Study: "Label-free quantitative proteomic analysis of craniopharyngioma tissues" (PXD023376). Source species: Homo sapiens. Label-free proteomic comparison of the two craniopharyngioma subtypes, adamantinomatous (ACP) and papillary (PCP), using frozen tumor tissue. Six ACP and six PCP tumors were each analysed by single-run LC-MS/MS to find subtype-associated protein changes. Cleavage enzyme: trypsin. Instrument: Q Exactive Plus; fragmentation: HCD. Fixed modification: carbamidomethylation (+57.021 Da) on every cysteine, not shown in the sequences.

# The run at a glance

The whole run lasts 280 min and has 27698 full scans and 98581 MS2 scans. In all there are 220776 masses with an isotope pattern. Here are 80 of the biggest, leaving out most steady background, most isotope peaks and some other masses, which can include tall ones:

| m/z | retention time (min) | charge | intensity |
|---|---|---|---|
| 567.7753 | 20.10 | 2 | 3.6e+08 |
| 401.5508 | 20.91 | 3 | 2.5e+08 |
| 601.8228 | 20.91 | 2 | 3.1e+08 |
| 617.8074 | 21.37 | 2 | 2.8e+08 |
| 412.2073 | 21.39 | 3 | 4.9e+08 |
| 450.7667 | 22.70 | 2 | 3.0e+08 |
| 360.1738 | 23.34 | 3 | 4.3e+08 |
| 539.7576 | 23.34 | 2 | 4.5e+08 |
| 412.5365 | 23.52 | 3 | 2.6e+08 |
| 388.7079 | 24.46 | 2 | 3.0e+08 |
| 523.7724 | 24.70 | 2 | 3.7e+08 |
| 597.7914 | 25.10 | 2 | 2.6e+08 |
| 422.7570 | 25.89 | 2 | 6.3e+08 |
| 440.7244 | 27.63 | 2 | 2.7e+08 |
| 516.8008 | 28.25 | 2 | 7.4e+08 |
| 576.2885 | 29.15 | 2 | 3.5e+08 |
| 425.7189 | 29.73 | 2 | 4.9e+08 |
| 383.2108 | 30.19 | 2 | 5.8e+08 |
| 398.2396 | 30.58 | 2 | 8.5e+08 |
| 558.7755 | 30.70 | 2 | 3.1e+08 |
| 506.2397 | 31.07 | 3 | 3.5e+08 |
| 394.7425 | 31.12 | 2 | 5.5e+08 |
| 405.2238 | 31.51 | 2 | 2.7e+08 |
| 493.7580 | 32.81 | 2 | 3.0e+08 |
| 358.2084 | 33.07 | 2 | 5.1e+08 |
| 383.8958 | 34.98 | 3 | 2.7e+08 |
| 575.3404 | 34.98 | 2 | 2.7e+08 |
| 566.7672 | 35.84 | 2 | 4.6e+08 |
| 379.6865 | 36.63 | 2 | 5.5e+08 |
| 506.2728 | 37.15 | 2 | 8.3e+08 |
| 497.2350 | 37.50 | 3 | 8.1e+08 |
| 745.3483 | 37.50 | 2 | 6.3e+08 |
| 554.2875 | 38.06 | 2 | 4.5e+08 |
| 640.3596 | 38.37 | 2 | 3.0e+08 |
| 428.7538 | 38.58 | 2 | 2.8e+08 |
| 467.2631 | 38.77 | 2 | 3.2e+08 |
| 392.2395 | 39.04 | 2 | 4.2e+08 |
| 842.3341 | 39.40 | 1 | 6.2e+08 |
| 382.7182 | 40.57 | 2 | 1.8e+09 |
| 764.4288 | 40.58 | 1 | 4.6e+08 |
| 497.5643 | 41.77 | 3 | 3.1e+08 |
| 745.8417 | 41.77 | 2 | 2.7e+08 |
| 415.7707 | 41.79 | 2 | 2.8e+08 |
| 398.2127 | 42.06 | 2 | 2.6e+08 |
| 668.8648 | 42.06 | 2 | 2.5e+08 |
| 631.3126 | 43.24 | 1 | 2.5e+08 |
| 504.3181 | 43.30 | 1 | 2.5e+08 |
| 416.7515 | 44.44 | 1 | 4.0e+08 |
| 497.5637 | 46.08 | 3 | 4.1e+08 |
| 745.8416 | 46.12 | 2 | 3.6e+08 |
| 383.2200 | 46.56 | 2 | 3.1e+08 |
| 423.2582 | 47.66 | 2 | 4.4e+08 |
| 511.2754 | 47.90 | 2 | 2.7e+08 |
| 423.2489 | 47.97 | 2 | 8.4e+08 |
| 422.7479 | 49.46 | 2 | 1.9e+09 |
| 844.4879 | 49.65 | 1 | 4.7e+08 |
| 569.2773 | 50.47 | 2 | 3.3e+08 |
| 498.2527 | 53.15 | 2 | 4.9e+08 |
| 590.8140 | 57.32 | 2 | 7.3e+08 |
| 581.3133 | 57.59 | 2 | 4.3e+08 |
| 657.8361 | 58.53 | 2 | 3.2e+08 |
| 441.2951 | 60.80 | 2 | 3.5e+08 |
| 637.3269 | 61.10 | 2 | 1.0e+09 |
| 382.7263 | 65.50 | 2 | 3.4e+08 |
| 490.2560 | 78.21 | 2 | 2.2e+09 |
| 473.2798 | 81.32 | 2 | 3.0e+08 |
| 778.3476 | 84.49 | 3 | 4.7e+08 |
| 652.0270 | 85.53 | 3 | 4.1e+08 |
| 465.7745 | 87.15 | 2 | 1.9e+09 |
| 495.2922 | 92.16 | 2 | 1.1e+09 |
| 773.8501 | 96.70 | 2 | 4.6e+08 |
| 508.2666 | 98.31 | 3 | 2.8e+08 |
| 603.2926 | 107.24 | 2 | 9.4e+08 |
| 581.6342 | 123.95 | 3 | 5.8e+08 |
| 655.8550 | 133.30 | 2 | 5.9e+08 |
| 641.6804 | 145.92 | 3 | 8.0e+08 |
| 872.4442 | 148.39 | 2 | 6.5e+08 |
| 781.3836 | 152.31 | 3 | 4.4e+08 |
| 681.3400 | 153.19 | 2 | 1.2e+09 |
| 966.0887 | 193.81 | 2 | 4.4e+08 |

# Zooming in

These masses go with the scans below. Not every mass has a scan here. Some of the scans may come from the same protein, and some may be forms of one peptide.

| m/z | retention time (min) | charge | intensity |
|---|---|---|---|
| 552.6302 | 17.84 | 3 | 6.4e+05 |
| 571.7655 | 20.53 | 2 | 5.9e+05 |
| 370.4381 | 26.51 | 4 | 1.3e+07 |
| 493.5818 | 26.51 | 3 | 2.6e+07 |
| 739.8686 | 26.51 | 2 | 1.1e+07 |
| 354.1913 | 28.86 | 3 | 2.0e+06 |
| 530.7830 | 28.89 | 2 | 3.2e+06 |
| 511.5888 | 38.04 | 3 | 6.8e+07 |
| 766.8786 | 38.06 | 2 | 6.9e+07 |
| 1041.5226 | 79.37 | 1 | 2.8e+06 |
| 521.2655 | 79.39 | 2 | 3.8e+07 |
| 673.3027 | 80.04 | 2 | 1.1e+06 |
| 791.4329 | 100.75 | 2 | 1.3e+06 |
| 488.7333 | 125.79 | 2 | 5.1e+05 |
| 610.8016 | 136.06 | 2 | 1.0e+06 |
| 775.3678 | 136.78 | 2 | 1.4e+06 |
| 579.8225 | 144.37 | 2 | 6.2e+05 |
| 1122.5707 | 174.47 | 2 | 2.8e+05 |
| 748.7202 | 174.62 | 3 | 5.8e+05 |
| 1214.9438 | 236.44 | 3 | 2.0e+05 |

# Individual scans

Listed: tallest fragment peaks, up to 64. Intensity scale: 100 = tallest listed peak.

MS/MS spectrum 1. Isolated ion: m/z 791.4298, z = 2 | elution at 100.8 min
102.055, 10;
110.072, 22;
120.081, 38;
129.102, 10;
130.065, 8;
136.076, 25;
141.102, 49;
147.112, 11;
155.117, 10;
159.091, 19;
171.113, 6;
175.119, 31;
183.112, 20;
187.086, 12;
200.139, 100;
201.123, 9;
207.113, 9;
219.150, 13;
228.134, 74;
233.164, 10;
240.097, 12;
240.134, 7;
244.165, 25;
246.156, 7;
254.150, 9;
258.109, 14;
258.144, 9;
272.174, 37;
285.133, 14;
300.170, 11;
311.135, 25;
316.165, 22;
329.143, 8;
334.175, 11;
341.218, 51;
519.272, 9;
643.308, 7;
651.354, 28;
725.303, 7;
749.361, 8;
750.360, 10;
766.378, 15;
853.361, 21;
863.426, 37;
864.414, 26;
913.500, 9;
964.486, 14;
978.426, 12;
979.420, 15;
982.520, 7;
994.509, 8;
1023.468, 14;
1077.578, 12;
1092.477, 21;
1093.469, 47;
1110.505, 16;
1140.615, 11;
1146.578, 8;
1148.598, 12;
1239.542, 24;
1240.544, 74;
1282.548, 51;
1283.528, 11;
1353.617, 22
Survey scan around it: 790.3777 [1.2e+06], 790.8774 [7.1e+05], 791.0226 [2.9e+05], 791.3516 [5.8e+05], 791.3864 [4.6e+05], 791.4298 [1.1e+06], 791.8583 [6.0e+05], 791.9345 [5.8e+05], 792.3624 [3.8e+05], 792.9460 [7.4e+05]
Fragment assignments: 175.119 y1 +R, 272.174 y2 +P, 651.354 y5 +HLE, 766.378 y6 +D, 863.426 y7 +P, 964.486 y8 +T, 1077.578 y9 +I, 1148.598 y10 +A, 334.175 b3 +VFS, 749.361 y6-NH3, 316.165 b3-H2O, 219.150 a2, 240.134 SVA-H2O internal, 258.144 SVA internal, 102.055 immonium E, 110.072 immonium H, 120.081 immonium F, 750.360 y6-NH3 isotope
Candidate: VFSVAITPDHLEPR isolated at M+1
Probability correct: 0.90
Source protein: Collagen alpha-1(VI) chain (COL6A1, P12109)
Looks chimeric with: NLLFNDNTECLAR, 2+, precursor 790.38. Ions: 228.134 b2, 246.156 y2, 341.218 b3, 519.272 y4, 978.426 y8, 1092.477 y9, 1239.542 y10

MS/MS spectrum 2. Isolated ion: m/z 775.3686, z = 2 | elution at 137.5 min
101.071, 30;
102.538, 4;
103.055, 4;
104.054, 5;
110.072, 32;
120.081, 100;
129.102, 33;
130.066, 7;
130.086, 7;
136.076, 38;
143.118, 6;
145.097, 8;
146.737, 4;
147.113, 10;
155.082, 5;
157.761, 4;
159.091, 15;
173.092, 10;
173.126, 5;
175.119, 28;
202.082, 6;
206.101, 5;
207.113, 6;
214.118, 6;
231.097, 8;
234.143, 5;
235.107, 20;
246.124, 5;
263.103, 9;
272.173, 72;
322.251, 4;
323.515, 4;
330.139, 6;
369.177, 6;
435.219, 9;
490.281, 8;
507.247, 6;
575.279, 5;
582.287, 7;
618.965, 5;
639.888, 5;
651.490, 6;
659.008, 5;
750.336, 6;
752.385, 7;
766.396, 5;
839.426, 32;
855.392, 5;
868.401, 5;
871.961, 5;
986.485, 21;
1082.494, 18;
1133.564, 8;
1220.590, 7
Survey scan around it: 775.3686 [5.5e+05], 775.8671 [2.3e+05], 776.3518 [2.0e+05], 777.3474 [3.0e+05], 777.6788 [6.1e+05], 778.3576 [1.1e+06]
Fragment assignments: 147.113 y1 +K, 234.143 y2 +S, 435.219 y5 +GGS, 582.287 y6 +F, 752.385 y8 +GL, 839.426 y9 +S, 986.485 y10 +F, 1133.564 y11 +F, 1220.590 y12 +S, 202.082 b2 +NS, 330.139 b3 +Q, 129.102 y1-H2O, 130.086 y1-NH3, 101.071 immonium Q, 120.081 immonium F
Candidate: NSQSFFSGLFGGSSK
Probability correct: 0.99
Source protein: Alpha-soluble NSF attachment protein (NAPA, P54920)

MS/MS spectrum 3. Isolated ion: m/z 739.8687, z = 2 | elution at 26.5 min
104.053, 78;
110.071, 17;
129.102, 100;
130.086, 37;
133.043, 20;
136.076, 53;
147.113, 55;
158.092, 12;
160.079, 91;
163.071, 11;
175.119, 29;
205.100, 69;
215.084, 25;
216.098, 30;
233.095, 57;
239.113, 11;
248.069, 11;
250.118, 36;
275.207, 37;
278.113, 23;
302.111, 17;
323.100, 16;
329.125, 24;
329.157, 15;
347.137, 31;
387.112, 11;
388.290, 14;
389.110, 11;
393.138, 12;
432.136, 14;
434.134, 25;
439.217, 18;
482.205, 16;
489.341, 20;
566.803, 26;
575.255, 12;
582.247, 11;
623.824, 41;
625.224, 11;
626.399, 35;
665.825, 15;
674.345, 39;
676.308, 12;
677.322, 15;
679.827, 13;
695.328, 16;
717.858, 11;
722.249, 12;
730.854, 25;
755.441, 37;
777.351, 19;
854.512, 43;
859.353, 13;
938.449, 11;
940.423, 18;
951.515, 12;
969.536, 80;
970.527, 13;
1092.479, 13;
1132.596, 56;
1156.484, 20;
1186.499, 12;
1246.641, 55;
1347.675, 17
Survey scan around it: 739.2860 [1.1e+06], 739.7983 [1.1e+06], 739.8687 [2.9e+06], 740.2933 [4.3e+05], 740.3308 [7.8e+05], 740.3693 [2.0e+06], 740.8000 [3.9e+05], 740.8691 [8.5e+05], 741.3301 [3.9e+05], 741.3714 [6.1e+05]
Fragment assignments: 147.113 y1 +K, 275.207 y2 +K, 388.290 y3 +I, 489.341 y4 +T, 626.399 y5 +H, 755.441 y6 +E, 854.512 y7 +V, 969.536 y8 +D, 1132.596 y9 +Y, 566.803 y9++, 1246.641 y10 +N, 623.824 y10++, 1347.675 y11 +T, 674.345 y11++, 233.095 b2 +MT, 347.137 b3 +N, 625.224 b5 +YD, 129.102 y1-H2O, 130.086 y1-NH3, 951.515 y8-H2O, 665.825 y11-NH3++, 215.084 b2-H2O, 329.125 b3-H2O, 205.100 a2, 730.854 precursor-H2O++, 216.098 TN internal, 239.113 HT internal, 250.118 NY-CO internal, 278.113 NY internal, 393.138 NYD internal, 104.053 immonium M, 110.071 immonium H, 136.076 immonium Y
Candidate: MTNYDVEHTIKK
Probability correct: 0.99
Source protein: Annexin A6 (ANXA6, P08133)

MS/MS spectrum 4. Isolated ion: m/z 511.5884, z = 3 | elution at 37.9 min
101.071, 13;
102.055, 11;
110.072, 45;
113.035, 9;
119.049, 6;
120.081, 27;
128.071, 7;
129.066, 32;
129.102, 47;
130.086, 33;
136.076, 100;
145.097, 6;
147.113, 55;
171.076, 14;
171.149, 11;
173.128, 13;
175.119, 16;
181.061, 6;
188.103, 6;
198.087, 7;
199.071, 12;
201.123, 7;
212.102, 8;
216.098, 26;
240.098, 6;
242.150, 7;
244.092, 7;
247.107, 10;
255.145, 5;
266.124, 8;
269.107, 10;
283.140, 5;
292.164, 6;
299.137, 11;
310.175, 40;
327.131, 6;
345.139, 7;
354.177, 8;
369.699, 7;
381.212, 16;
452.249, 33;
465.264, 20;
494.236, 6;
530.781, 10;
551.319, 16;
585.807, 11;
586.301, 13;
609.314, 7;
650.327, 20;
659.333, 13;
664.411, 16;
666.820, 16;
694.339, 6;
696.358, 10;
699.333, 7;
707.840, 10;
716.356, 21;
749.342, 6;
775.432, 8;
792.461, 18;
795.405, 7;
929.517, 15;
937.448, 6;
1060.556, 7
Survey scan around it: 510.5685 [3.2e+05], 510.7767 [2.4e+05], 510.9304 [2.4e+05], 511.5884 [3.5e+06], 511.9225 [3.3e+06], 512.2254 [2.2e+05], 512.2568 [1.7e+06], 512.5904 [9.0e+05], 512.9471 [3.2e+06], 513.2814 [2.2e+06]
Fragment assignments: 147.113 y1 +K, 310.175 y2 +Y, 381.212 y3 +A, 452.249 y4 +A, 551.319 y5 +V, 792.461 y7 +QL, 929.517 y8 +H, 465.264 y8++, 1060.556 y9 +M, 530.781 y9++, 659.333 y11++ +EQ, 716.356 y12++ +N, 216.098 b2 +TN, 345.139 b3 +E, 129.102 y1-H2O, 130.086 y1-NH3, 292.164 y2-H2O, 775.432 y7-NH3, 586.301 y10-NH3++, 650.327 y11-H2O++, 707.840 y12-NH3++, 198.087 b2-H2O, 199.071 b2-NH3, 327.131 b3-H2O, 188.103 a2, 242.150 QL internal, 244.092 NE internal, 266.124 HQ internal, 269.107 MH internal, 101.071 immonium Q, 102.055 immonium E, 110.072 immonium H, 136.076 immonium Y
Candidate: TNEQMHQLVAAYK
Probability correct: 0.99
Source protein: Annexin A6 (ANXA6, P08133)

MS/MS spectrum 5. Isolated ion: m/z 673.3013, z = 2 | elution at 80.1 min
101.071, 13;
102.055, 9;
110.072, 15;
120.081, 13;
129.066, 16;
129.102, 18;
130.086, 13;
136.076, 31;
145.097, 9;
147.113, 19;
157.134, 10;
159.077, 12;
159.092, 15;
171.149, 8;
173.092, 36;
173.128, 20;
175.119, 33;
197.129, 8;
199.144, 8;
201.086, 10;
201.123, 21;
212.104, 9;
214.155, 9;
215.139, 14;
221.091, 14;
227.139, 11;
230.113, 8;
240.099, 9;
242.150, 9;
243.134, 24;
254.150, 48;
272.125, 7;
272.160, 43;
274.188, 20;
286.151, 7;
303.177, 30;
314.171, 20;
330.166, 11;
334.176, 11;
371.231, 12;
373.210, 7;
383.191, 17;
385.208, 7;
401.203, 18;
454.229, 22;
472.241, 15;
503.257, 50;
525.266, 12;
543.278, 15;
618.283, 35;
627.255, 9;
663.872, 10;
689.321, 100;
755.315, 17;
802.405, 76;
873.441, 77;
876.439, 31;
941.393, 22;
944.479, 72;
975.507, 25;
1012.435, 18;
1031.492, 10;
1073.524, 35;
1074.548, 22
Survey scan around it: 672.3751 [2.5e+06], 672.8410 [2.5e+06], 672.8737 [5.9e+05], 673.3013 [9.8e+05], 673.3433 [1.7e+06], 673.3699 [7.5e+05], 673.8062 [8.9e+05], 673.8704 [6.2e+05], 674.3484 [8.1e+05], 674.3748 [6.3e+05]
Fragment assignments: 175.119 y1 +R, 627.255 y4 +EYC, 755.315 y5 +Q, 941.393 y6 +W, 1012.435 y7 +A, 221.091 b2 +YG, 334.176 b3 +L, 101.071 immonium Q, 102.055 immonium E, 136.076 immonium Y, 159.092 immonium W
Candidate: YGLAWQEYCR
Probability correct: 0.90
Source protein: Delta(14)-sterol reductase TM7SF2 (TM7SF2, O76062)
Looks chimeric with: TAVVVGTITDDVR, 2+, precursor 673.37. Ions: 173.092 b2, 272.160 b3, 274.188 y2, 371.231 b4, 876.439 y8, 975.507 y9

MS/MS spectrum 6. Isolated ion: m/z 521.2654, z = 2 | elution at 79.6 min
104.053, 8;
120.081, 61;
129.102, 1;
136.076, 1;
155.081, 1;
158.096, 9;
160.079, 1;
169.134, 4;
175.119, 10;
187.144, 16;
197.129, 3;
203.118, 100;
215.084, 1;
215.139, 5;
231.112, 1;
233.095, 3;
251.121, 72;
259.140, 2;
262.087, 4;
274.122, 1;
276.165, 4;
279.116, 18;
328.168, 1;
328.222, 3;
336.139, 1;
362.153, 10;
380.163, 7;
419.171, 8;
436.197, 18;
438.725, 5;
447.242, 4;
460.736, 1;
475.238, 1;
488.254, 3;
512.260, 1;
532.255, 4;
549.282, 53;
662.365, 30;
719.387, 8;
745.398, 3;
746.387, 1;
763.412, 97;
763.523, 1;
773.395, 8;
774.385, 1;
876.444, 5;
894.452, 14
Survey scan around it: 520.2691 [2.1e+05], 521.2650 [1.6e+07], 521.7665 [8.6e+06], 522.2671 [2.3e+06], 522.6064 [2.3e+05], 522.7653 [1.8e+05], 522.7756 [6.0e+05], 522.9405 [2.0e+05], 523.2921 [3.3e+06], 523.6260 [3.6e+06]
Fragment assignments: 175.119 y1 +R, 276.165 y2 +T, 436.197 y3 +C, 549.282 y4 +L, 662.365 y5 +I, 763.412 y6 +T, 894.452 y7 +M, 279.116 b2 +FM, 380.163 b3 +T, 259.140 y2-NH3, 419.171 y3-NH3, 532.255 y4-NH3, 745.398 y6-H2O, 746.387 y6-NH3, 876.444 y7-H2O, 438.725 y7-H2O++, 362.153 b3-H2O, 475.238 b4-H2O, 251.121 a2, 512.260 precursor-H2O++, 187.144 TI-CO internal, 197.129 TI-H2O internal, 215.084 MT-H2O internal, 215.139 TI internal, 233.095 MT internal, 262.087 CT internal, 274.122 LC internal, 328.222 TIL internal, 488.254 TILC internal, 104.053 immonium M, 120.081 immonium F
Candidate: FMTILCTR
Probability correct: 0.99
Source protein: Annexin A6 (ANXA6, P08133)

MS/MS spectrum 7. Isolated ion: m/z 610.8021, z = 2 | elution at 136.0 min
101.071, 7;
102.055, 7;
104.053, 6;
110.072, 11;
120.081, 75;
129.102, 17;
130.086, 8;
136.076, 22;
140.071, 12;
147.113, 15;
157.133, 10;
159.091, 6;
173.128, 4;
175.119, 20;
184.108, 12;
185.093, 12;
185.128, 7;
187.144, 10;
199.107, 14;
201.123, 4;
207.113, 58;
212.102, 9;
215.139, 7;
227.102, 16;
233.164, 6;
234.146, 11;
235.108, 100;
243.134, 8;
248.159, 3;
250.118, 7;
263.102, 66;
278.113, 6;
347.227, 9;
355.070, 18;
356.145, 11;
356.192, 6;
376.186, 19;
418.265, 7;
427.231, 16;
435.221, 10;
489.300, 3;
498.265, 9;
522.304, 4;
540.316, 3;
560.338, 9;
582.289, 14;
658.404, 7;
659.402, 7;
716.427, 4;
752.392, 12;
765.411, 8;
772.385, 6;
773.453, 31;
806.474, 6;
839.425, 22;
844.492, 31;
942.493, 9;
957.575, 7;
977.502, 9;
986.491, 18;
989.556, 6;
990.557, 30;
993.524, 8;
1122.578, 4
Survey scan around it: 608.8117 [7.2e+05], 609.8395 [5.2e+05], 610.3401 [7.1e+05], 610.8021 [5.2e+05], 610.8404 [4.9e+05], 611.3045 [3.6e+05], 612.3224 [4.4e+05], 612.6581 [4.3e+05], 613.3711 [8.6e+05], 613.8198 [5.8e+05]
Against scan 2, this peptide measures about 329.13 Da lighter. Shared peaks include that scan's y1, y2, y5, y6, y8, y9 and y10.
Fragment assignments: 147.113 y1 +K, 234.146 y2 +S, 435.221 y5 +GGS, 582.289 y6 +F, 752.392 y8 +GL, 839.425 y9 +S, 986.491 y10 +F, 235.108 b2 +SF, 129.102 y1-H2O, 130.086 y1-NH3, 207.113 a2, 120.081 immonium F
Candidate: SFFSGLFGGSSK
Probability correct: 0.99
Source protein: Alpha-soluble NSF attachment protein (NAPA, P54920)

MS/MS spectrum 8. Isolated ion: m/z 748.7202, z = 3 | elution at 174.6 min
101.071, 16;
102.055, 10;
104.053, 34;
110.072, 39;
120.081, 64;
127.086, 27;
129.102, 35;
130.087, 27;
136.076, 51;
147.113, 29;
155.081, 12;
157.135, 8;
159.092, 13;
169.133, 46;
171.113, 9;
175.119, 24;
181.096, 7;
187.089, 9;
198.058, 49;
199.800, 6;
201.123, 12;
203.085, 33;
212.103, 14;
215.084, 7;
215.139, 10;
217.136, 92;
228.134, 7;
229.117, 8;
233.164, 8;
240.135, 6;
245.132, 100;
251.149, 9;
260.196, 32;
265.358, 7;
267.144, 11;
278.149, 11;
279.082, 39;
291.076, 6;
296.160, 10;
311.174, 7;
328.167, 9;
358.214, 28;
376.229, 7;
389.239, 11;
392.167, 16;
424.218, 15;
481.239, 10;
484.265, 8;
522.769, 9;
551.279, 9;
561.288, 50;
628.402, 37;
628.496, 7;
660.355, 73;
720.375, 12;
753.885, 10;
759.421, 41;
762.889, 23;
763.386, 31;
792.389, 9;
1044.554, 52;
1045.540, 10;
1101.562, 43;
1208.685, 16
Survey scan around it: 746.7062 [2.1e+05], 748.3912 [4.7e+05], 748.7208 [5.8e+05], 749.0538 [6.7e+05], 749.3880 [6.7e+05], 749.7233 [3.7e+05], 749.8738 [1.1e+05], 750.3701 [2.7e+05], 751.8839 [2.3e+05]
Fragment assignments: 147.113 y1 +K, 260.196 y2 +L, 389.239 y3 +E, 561.288 y5 +GD, 660.355 y6 +V, 759.421 y7 +V, 522.769 y10++ +PGM, 1101.562 y11 +G, 551.279 y11++, 762.889 y15++, 245.132 b2 +IM, 358.214 b3 +L, 720.375 b7, 129.102 y1-H2O, 130.087 y1-NH3, 753.885 y15-H2O++, 217.136 a2, 127.086 GP-CO internal, 155.081 GP internal, 212.103 GGP internal, 278.149 PPT-H2O internal, 296.160 PPT internal, 424.218 PPTQ internal, 481.239 PPTQG internal, 101.071 immonium Q, 102.055 immonium E, 104.053 immonium M, 120.081 immonium F, 763.386 y15++ isotope
Candidate: IMLFTGGPPTQGPGMVVGDELK
Probability correct: 0.99
Source protein: Protein transport protein Sec23B (SEC23B, Q15437)

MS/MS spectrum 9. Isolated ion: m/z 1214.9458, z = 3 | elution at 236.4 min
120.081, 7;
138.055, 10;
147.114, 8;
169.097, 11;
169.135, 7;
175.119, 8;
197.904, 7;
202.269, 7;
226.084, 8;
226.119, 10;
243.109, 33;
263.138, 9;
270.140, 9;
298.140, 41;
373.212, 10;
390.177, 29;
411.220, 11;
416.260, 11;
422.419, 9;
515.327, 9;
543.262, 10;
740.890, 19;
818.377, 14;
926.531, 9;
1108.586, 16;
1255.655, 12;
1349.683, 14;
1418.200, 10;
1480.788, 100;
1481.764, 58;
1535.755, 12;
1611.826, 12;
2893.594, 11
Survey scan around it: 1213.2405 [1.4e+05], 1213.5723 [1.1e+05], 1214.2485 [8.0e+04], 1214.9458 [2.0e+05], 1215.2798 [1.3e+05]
Fragment assignments: 175.119 y1 +R, 416.260 y3 +IQ, 515.327 y4 +V, 1108.586 y9, 1255.655 y10 +F, 1480.788 y12 +PQ, 740.890 y12++, 1611.826 y13 +M, 243.109 b2 +NQ, 390.177 b3 +F, 818.377 b7, 226.084 b2-NH3, 169.097 PA internal, 226.119 PQ internal, 263.138 YV internal, 120.081 immonium F
Candidate: NQFPPAYGGISEVNQP(+15.99)AELMPQFSTIEYVIQR isolated at M+3
Probability correct: 0.70
Other contenders: NQFPPAYGGISEVNQPAELM(+15.99)PQFSTIEYVIQR isolated at M+3 [0.10]; other [0.20]
Source protein: Protein transport protein Sec23B (SEC23B, Q15437), if the peptide is right

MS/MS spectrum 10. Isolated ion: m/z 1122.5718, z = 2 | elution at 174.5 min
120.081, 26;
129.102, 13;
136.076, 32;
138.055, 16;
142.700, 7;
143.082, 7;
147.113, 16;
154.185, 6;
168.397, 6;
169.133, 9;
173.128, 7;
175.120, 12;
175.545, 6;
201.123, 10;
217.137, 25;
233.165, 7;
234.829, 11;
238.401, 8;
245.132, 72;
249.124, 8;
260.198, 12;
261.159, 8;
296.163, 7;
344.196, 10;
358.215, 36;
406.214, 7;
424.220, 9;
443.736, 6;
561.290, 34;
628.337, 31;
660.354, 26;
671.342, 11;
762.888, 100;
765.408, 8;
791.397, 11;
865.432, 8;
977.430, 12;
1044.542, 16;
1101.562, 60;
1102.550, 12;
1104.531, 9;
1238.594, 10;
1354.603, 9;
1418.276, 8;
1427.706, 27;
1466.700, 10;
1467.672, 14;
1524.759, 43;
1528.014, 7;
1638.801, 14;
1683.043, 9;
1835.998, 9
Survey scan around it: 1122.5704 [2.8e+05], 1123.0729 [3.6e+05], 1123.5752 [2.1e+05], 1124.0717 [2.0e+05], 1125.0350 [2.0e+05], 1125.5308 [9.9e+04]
The same neutral mass as scan 8, in a different charge state and at about the same time. Shared peaks include scan 8's b2, b3, y1, y2, y5, y6, y11 and y15++.
Fragment assignments: 147.113 y1 +K, 260.198 y2 +L, 561.290 y5 +GDE, 660.354 y6 +V, 1044.542 y10, 1101.562 y11 +G, 1427.706 y14 +PTQ, 1524.759 y15 +P, 762.888 y15++, 791.397 y16++ +G, 1638.801 y17 +G, 245.132 b2 +IM, 358.215 b3 +L, 129.102 y1-H2O, 217.137 a2, 233.165 LF-CO internal, 249.124 FT internal, 261.159 LF internal, 424.220 PPTQ internal, 120.081 immonium F
Candidate: IMLFTGGPPTQGPGMVVGDELK
Probability correct: 0.99
Source protein: Protein transport protein Sec23B (SEC23B, Q15437)

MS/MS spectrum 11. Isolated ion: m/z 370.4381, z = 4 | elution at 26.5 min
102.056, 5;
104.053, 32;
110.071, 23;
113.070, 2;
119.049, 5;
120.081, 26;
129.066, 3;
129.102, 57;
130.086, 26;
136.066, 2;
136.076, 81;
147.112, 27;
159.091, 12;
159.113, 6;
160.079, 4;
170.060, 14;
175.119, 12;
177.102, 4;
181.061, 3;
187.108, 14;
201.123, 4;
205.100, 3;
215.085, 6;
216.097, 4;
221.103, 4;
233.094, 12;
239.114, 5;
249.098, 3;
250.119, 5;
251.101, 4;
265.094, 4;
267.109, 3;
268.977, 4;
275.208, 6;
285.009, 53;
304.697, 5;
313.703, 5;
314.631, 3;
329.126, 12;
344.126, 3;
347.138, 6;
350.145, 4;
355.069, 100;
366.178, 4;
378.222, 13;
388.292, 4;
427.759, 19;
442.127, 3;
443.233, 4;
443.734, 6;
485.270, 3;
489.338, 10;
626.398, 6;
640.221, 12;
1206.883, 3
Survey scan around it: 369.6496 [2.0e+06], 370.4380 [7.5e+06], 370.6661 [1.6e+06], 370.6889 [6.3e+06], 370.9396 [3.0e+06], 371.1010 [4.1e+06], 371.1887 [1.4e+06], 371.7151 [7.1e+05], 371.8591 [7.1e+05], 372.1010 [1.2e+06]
Same neutral mass as scan 3, in a different charge state and at about the same time. Recurring here: scan 3's b2, b3, y1, y2, y3, y4 and y5.
Fragment assignments: 147.112 y1 +K, 275.208 y2 +K, 388.292 y3 +I, 489.338 y4 +T, 626.398 y5 +H, 313.703 y5++, 378.222 y6++ +E, 427.759 y7++ +V, 485.270 y8++ +D, 233.094 b2 +MT, 347.138 b3 +N, 129.102 y1-H2O, 130.086 y1-NH3, 304.697 y5-H2O++, 215.085 b2-H2O, 329.126 b3-H2O, 205.100 a2, 366.178 precursor-NH3++++, 216.097 TN internal, 221.103 HT-H2O internal, 239.114 HT internal, 249.098 EH-H2O internal, 267.109 EH internal, 102.056 immonium E, 104.053 immonium M, 110.071 immonium H, 136.076 immonium Y
Candidate: MTNYDVEHTIKK
Probability correct: 0.99
Source protein: Annexin A6 (ANXA6, P08133)

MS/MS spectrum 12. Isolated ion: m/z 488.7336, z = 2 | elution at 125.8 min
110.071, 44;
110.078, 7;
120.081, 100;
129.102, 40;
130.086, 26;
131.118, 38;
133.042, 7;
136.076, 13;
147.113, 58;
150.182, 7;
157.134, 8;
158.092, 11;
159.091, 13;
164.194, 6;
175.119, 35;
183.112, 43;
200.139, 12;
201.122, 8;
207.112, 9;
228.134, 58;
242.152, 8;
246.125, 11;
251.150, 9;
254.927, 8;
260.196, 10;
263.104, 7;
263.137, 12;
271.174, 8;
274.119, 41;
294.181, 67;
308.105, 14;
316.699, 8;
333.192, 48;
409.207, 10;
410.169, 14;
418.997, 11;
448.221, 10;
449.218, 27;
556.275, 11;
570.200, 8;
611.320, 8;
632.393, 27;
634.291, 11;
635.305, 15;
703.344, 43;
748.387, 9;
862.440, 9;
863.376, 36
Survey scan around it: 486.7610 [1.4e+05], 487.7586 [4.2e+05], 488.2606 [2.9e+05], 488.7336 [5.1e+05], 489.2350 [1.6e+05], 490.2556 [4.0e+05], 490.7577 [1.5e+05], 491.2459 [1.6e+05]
Fragment assignments: 147.113 y1 +K, 294.181 y2 +F, 409.207 y3 +D, 556.275 y4 +F, 703.344 y5 +F, 863.376 y6 +C, 274.119 b2 +IC, 129.102 y1-H2O, 130.086 y1-NH3, 246.125 a2, 410.169 FFD internal, 570.200 CFFD internal, 120.081 immonium F, 133.042 immonium C(cam)
Candidate: ICFFDFK
Probability correct: 0.99
Source protein: Delta(14)-sterol reductase TM7SF2 (TM7SF2, O76062)

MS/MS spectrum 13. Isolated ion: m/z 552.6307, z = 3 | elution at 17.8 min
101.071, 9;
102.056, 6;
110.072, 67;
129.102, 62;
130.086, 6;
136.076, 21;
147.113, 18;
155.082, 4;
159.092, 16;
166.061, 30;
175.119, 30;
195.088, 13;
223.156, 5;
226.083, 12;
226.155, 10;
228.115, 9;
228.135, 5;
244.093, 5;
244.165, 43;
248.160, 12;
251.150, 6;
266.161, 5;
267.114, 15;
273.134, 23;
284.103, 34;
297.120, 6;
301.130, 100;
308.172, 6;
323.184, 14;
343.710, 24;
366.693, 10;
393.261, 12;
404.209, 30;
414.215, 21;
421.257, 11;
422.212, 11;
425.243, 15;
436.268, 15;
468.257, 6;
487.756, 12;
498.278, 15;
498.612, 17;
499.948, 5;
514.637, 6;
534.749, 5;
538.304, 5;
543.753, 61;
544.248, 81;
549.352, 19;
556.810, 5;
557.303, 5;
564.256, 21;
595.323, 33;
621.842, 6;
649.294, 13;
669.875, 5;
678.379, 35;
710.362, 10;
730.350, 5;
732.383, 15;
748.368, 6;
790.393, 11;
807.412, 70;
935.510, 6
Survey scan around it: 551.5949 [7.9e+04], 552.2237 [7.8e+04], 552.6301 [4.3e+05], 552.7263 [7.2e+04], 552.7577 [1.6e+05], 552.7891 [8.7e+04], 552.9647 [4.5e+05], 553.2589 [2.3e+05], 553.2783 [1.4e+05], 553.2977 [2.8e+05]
Fragment assignments: 147.113 y1 +K, 244.165 y2 +P, 710.362 y6, 807.412 y7 +P, 404.209 y7++, 935.510 y8 +K, 468.257 y8++, 621.842 y11++ +LGH, 678.379 y12++ +L, 498.278 y13+++ +H, 301.130 b2 +YH, 414.215 b3 +L, 425.243 b7++, 129.102 y1-H2O, 130.086 y1-NH3, 226.155 y2-H2O, 790.393 y7-NH3, 669.875 y12-NH3++, 273.134 a2, 195.088 GH internal, 223.156 HL-CO internal, 251.150 HL internal, 266.161 HK internal, 308.172 LGH internal, 323.184 GHK internal, 421.257 HLLG internal, 436.268 LGHK internal, 564.256 PSQHN internal, 101.071 immonium Q, 110.072 immonium H, 136.076 immonium Y, 498.612 y13+++ isotope
Candidate: YHLLGHKPSQHNPK
Probability correct: 0.99
Source protein: Ubiquitin carboxyl-terminal hydrolase 30 (USP30, Q70CQ3)

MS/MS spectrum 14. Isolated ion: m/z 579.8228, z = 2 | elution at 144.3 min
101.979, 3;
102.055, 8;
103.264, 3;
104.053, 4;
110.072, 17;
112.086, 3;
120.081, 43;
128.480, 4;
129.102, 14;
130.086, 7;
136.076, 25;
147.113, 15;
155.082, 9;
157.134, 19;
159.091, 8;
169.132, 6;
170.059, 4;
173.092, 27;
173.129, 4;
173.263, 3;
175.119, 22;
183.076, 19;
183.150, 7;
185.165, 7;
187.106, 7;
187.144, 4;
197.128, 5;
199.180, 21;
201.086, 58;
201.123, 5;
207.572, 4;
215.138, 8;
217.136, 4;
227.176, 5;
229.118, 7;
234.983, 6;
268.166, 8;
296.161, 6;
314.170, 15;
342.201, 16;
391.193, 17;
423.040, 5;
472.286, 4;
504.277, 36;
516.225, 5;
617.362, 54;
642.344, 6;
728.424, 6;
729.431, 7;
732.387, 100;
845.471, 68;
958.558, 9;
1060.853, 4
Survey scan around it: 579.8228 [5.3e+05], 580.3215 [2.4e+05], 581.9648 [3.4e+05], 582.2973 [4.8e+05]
Fragment assignments: 175.119 y1 +R, 391.193 y3 +TS(+27.99), 504.277 y4 +I, 617.362 y5 +I, 732.387 y6 +D, 845.471 y7 +L, 958.558 y8 +I, 201.086 b2 +EA, 314.170 b3 +I, 183.076 b2-H2O, 296.161 b3-H2O, 102.055 a1, 173.092 a2, 187.144 IT-CO internal, 197.128 IT-H2O internal, 199.180 IL-CO internal, 201.123 LD-CO internal, 215.138 IT internal, 227.176 IL internal, 229.118 LD internal, 342.201 ILD internal, 112.086 immonium R-NH3
Candidate: EAILDIITS(+27.99)R
Probability correct: 0.60
Other contenders: EAILDIIT(+27.99)SR [0.30]
Source protein: Annexin A6 (ANXA6, P08133)

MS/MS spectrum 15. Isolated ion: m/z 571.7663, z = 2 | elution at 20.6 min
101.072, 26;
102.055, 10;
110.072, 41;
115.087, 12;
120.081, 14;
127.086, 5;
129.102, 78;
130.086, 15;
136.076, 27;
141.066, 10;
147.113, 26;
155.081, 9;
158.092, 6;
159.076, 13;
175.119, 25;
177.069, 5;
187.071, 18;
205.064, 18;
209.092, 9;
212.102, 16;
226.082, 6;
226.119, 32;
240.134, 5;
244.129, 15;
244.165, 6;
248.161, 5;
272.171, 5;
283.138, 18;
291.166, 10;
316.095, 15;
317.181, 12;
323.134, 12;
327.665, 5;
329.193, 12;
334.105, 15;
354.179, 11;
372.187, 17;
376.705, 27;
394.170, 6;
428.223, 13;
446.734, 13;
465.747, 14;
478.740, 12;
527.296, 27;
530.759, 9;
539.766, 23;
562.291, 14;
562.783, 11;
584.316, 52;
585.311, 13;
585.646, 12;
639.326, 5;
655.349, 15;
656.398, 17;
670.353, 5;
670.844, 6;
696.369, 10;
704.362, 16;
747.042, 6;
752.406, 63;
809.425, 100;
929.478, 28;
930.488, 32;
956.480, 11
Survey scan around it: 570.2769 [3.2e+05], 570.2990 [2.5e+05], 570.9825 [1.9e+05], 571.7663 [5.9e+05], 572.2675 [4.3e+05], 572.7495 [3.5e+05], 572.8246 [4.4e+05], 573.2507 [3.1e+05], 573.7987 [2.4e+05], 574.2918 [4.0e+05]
Fragment assignments: 175.119 y1 +R, 272.171 y2 +P, 329.193 y3 +G, 527.296 y5 +PT, 584.316 y6 +G, 655.349 y7 +A, 752.406 y8 +P, 376.705 y8++, 809.425 y9 +G, 478.740 y10++ +M(+15.99), 187.071 b2 +GE, 334.105 b3 +M(+15.99), 158.092 y1-NH3, 446.734 y10-CH4SO++, 316.095 b3-H2O, 159.076 a2, 539.766 precursor-CH4SO++, 226.119 GPA internal, 283.138 GPAG internal, 102.055 immonium E
Candidate: GEM(+15.99)GPAGPTGPR
Probability correct: 0.99
Source protein: Collagen alpha-1(IV) chain (COL4A1, P02462)

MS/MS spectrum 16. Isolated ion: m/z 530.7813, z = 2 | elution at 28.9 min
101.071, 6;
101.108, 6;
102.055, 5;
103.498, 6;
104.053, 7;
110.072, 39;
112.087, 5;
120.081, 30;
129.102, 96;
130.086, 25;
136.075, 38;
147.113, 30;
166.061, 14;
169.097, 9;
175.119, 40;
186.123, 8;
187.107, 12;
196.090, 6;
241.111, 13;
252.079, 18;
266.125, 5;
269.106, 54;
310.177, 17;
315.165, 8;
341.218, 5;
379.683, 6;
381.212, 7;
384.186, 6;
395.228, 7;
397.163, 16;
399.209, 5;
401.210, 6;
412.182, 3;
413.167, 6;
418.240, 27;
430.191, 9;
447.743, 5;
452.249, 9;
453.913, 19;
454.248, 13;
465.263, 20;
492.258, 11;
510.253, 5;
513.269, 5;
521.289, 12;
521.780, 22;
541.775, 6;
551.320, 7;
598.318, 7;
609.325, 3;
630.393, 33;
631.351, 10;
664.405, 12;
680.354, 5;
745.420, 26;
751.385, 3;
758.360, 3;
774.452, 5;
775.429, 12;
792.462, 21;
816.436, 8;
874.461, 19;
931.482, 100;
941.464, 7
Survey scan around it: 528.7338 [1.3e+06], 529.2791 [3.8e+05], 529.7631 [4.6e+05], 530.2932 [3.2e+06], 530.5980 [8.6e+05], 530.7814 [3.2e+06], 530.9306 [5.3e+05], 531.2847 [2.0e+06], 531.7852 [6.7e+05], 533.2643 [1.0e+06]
Against scan 4, the neutral mass is about 472.20 Da lighter. Recurring here: that scan's y1, y2, y3, y4, y5, y7 and y8++.
Fragment assignments: 147.113 y1 +K, 310.177 y2 +Y, 381.212 y3 +A, 452.249 y4 +A, 551.320 y5 +V, 664.405 y6 +L, 792.462 y7 +Q, 465.263 y8++ +H, 269.106 b2 +MH, 397.163 b3 +Q, 510.253 b4 +L, 609.325 b5 +V, 680.354 b6 +A, 751.385 b7 +A, 129.102 y1-H2O, 130.086 y1-NH3, 775.429 y7-NH3, 241.111 a2, 521.780 precursor-H2O++, 341.218 QLV internal, 101.071 immonium Q, 101.108 immonium K, 104.053 immonium M, 110.072 immonium H, 136.075 immonium Y
Candidate: MHQLVAAYK
Probability correct: 0.99
Source protein: Annexin A6 (ANXA6, P08133)

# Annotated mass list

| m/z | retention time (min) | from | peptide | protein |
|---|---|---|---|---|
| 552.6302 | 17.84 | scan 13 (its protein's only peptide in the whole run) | YHLLGHKPSQHNPK | USP30 (rests on one peptide) |
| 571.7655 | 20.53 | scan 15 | GEM(+15.99)GPAGPTGPR | COL4A1 |
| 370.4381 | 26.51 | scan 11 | MTNYDVEHTIKK | ANXA6 |
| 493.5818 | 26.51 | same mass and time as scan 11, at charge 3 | MTNYDVEHTIKK | ANXA6 |
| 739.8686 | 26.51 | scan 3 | MTNYDVEHTIKK | ANXA6 |
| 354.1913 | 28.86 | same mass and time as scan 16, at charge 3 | MHQLVAAYK | ANXA6 |
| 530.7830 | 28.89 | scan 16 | MHQLVAAYK | ANXA6 |
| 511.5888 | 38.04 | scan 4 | TNEQMHQLVAAYK | ANXA6 |
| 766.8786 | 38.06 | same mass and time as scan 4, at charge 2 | TNEQMHQLVAAYK | ANXA6 |
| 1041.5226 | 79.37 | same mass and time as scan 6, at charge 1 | FMTILCTR | ANXA6 |
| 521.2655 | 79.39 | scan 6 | FMTILCTR | ANXA6 |
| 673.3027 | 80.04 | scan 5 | YGLAWQEYCR | TM7SF2 |
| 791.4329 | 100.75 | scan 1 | VFSVAITPDHLEPR isolated at M+1 | COL6A1 |
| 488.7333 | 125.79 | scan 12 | ICFFDFK | TM7SF2 |
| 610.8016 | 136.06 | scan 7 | SFFSGLFGGSSK | NAPA |
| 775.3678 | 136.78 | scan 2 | NSQSFFSGLFGGSSK | NAPA |
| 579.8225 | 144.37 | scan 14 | EAILDIITS(+27.99)R (site uncertain) | ANXA6 |
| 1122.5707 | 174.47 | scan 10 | IMLFTGGPPTQGPGMVVGDELK | SEC23B |
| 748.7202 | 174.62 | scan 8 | IMLFTGGPPTQGPGMVVGDELK | SEC23B |
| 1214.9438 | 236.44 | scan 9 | NQFPPAYGGISEVNQP(+15.99)AELMPQFSTIEYVIQR isolated at M+3 (uncertain) | SEC23B, if the peptide is right |

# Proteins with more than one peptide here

- Scans 2 and 7: 2 peptides of Alpha-soluble NSF attachment protein (NAPA, P54920). These scans cover residues 23-37 of its 295 residues.
- Scans 3, 4, 6, 11, 14 and 16: 5 peptides of Annexin A6 (ANXA6, P08133). These scans cover residues 41-50, 123-135, 547-554 and 569-580 of its 673 residues.
- Scans 5 and 12: 2 peptides of Delta(14)-sterol reductase TM7SF2 (TM7SF2, O76062). These scans cover residues 183-189 and 398-407 of its 418 residues.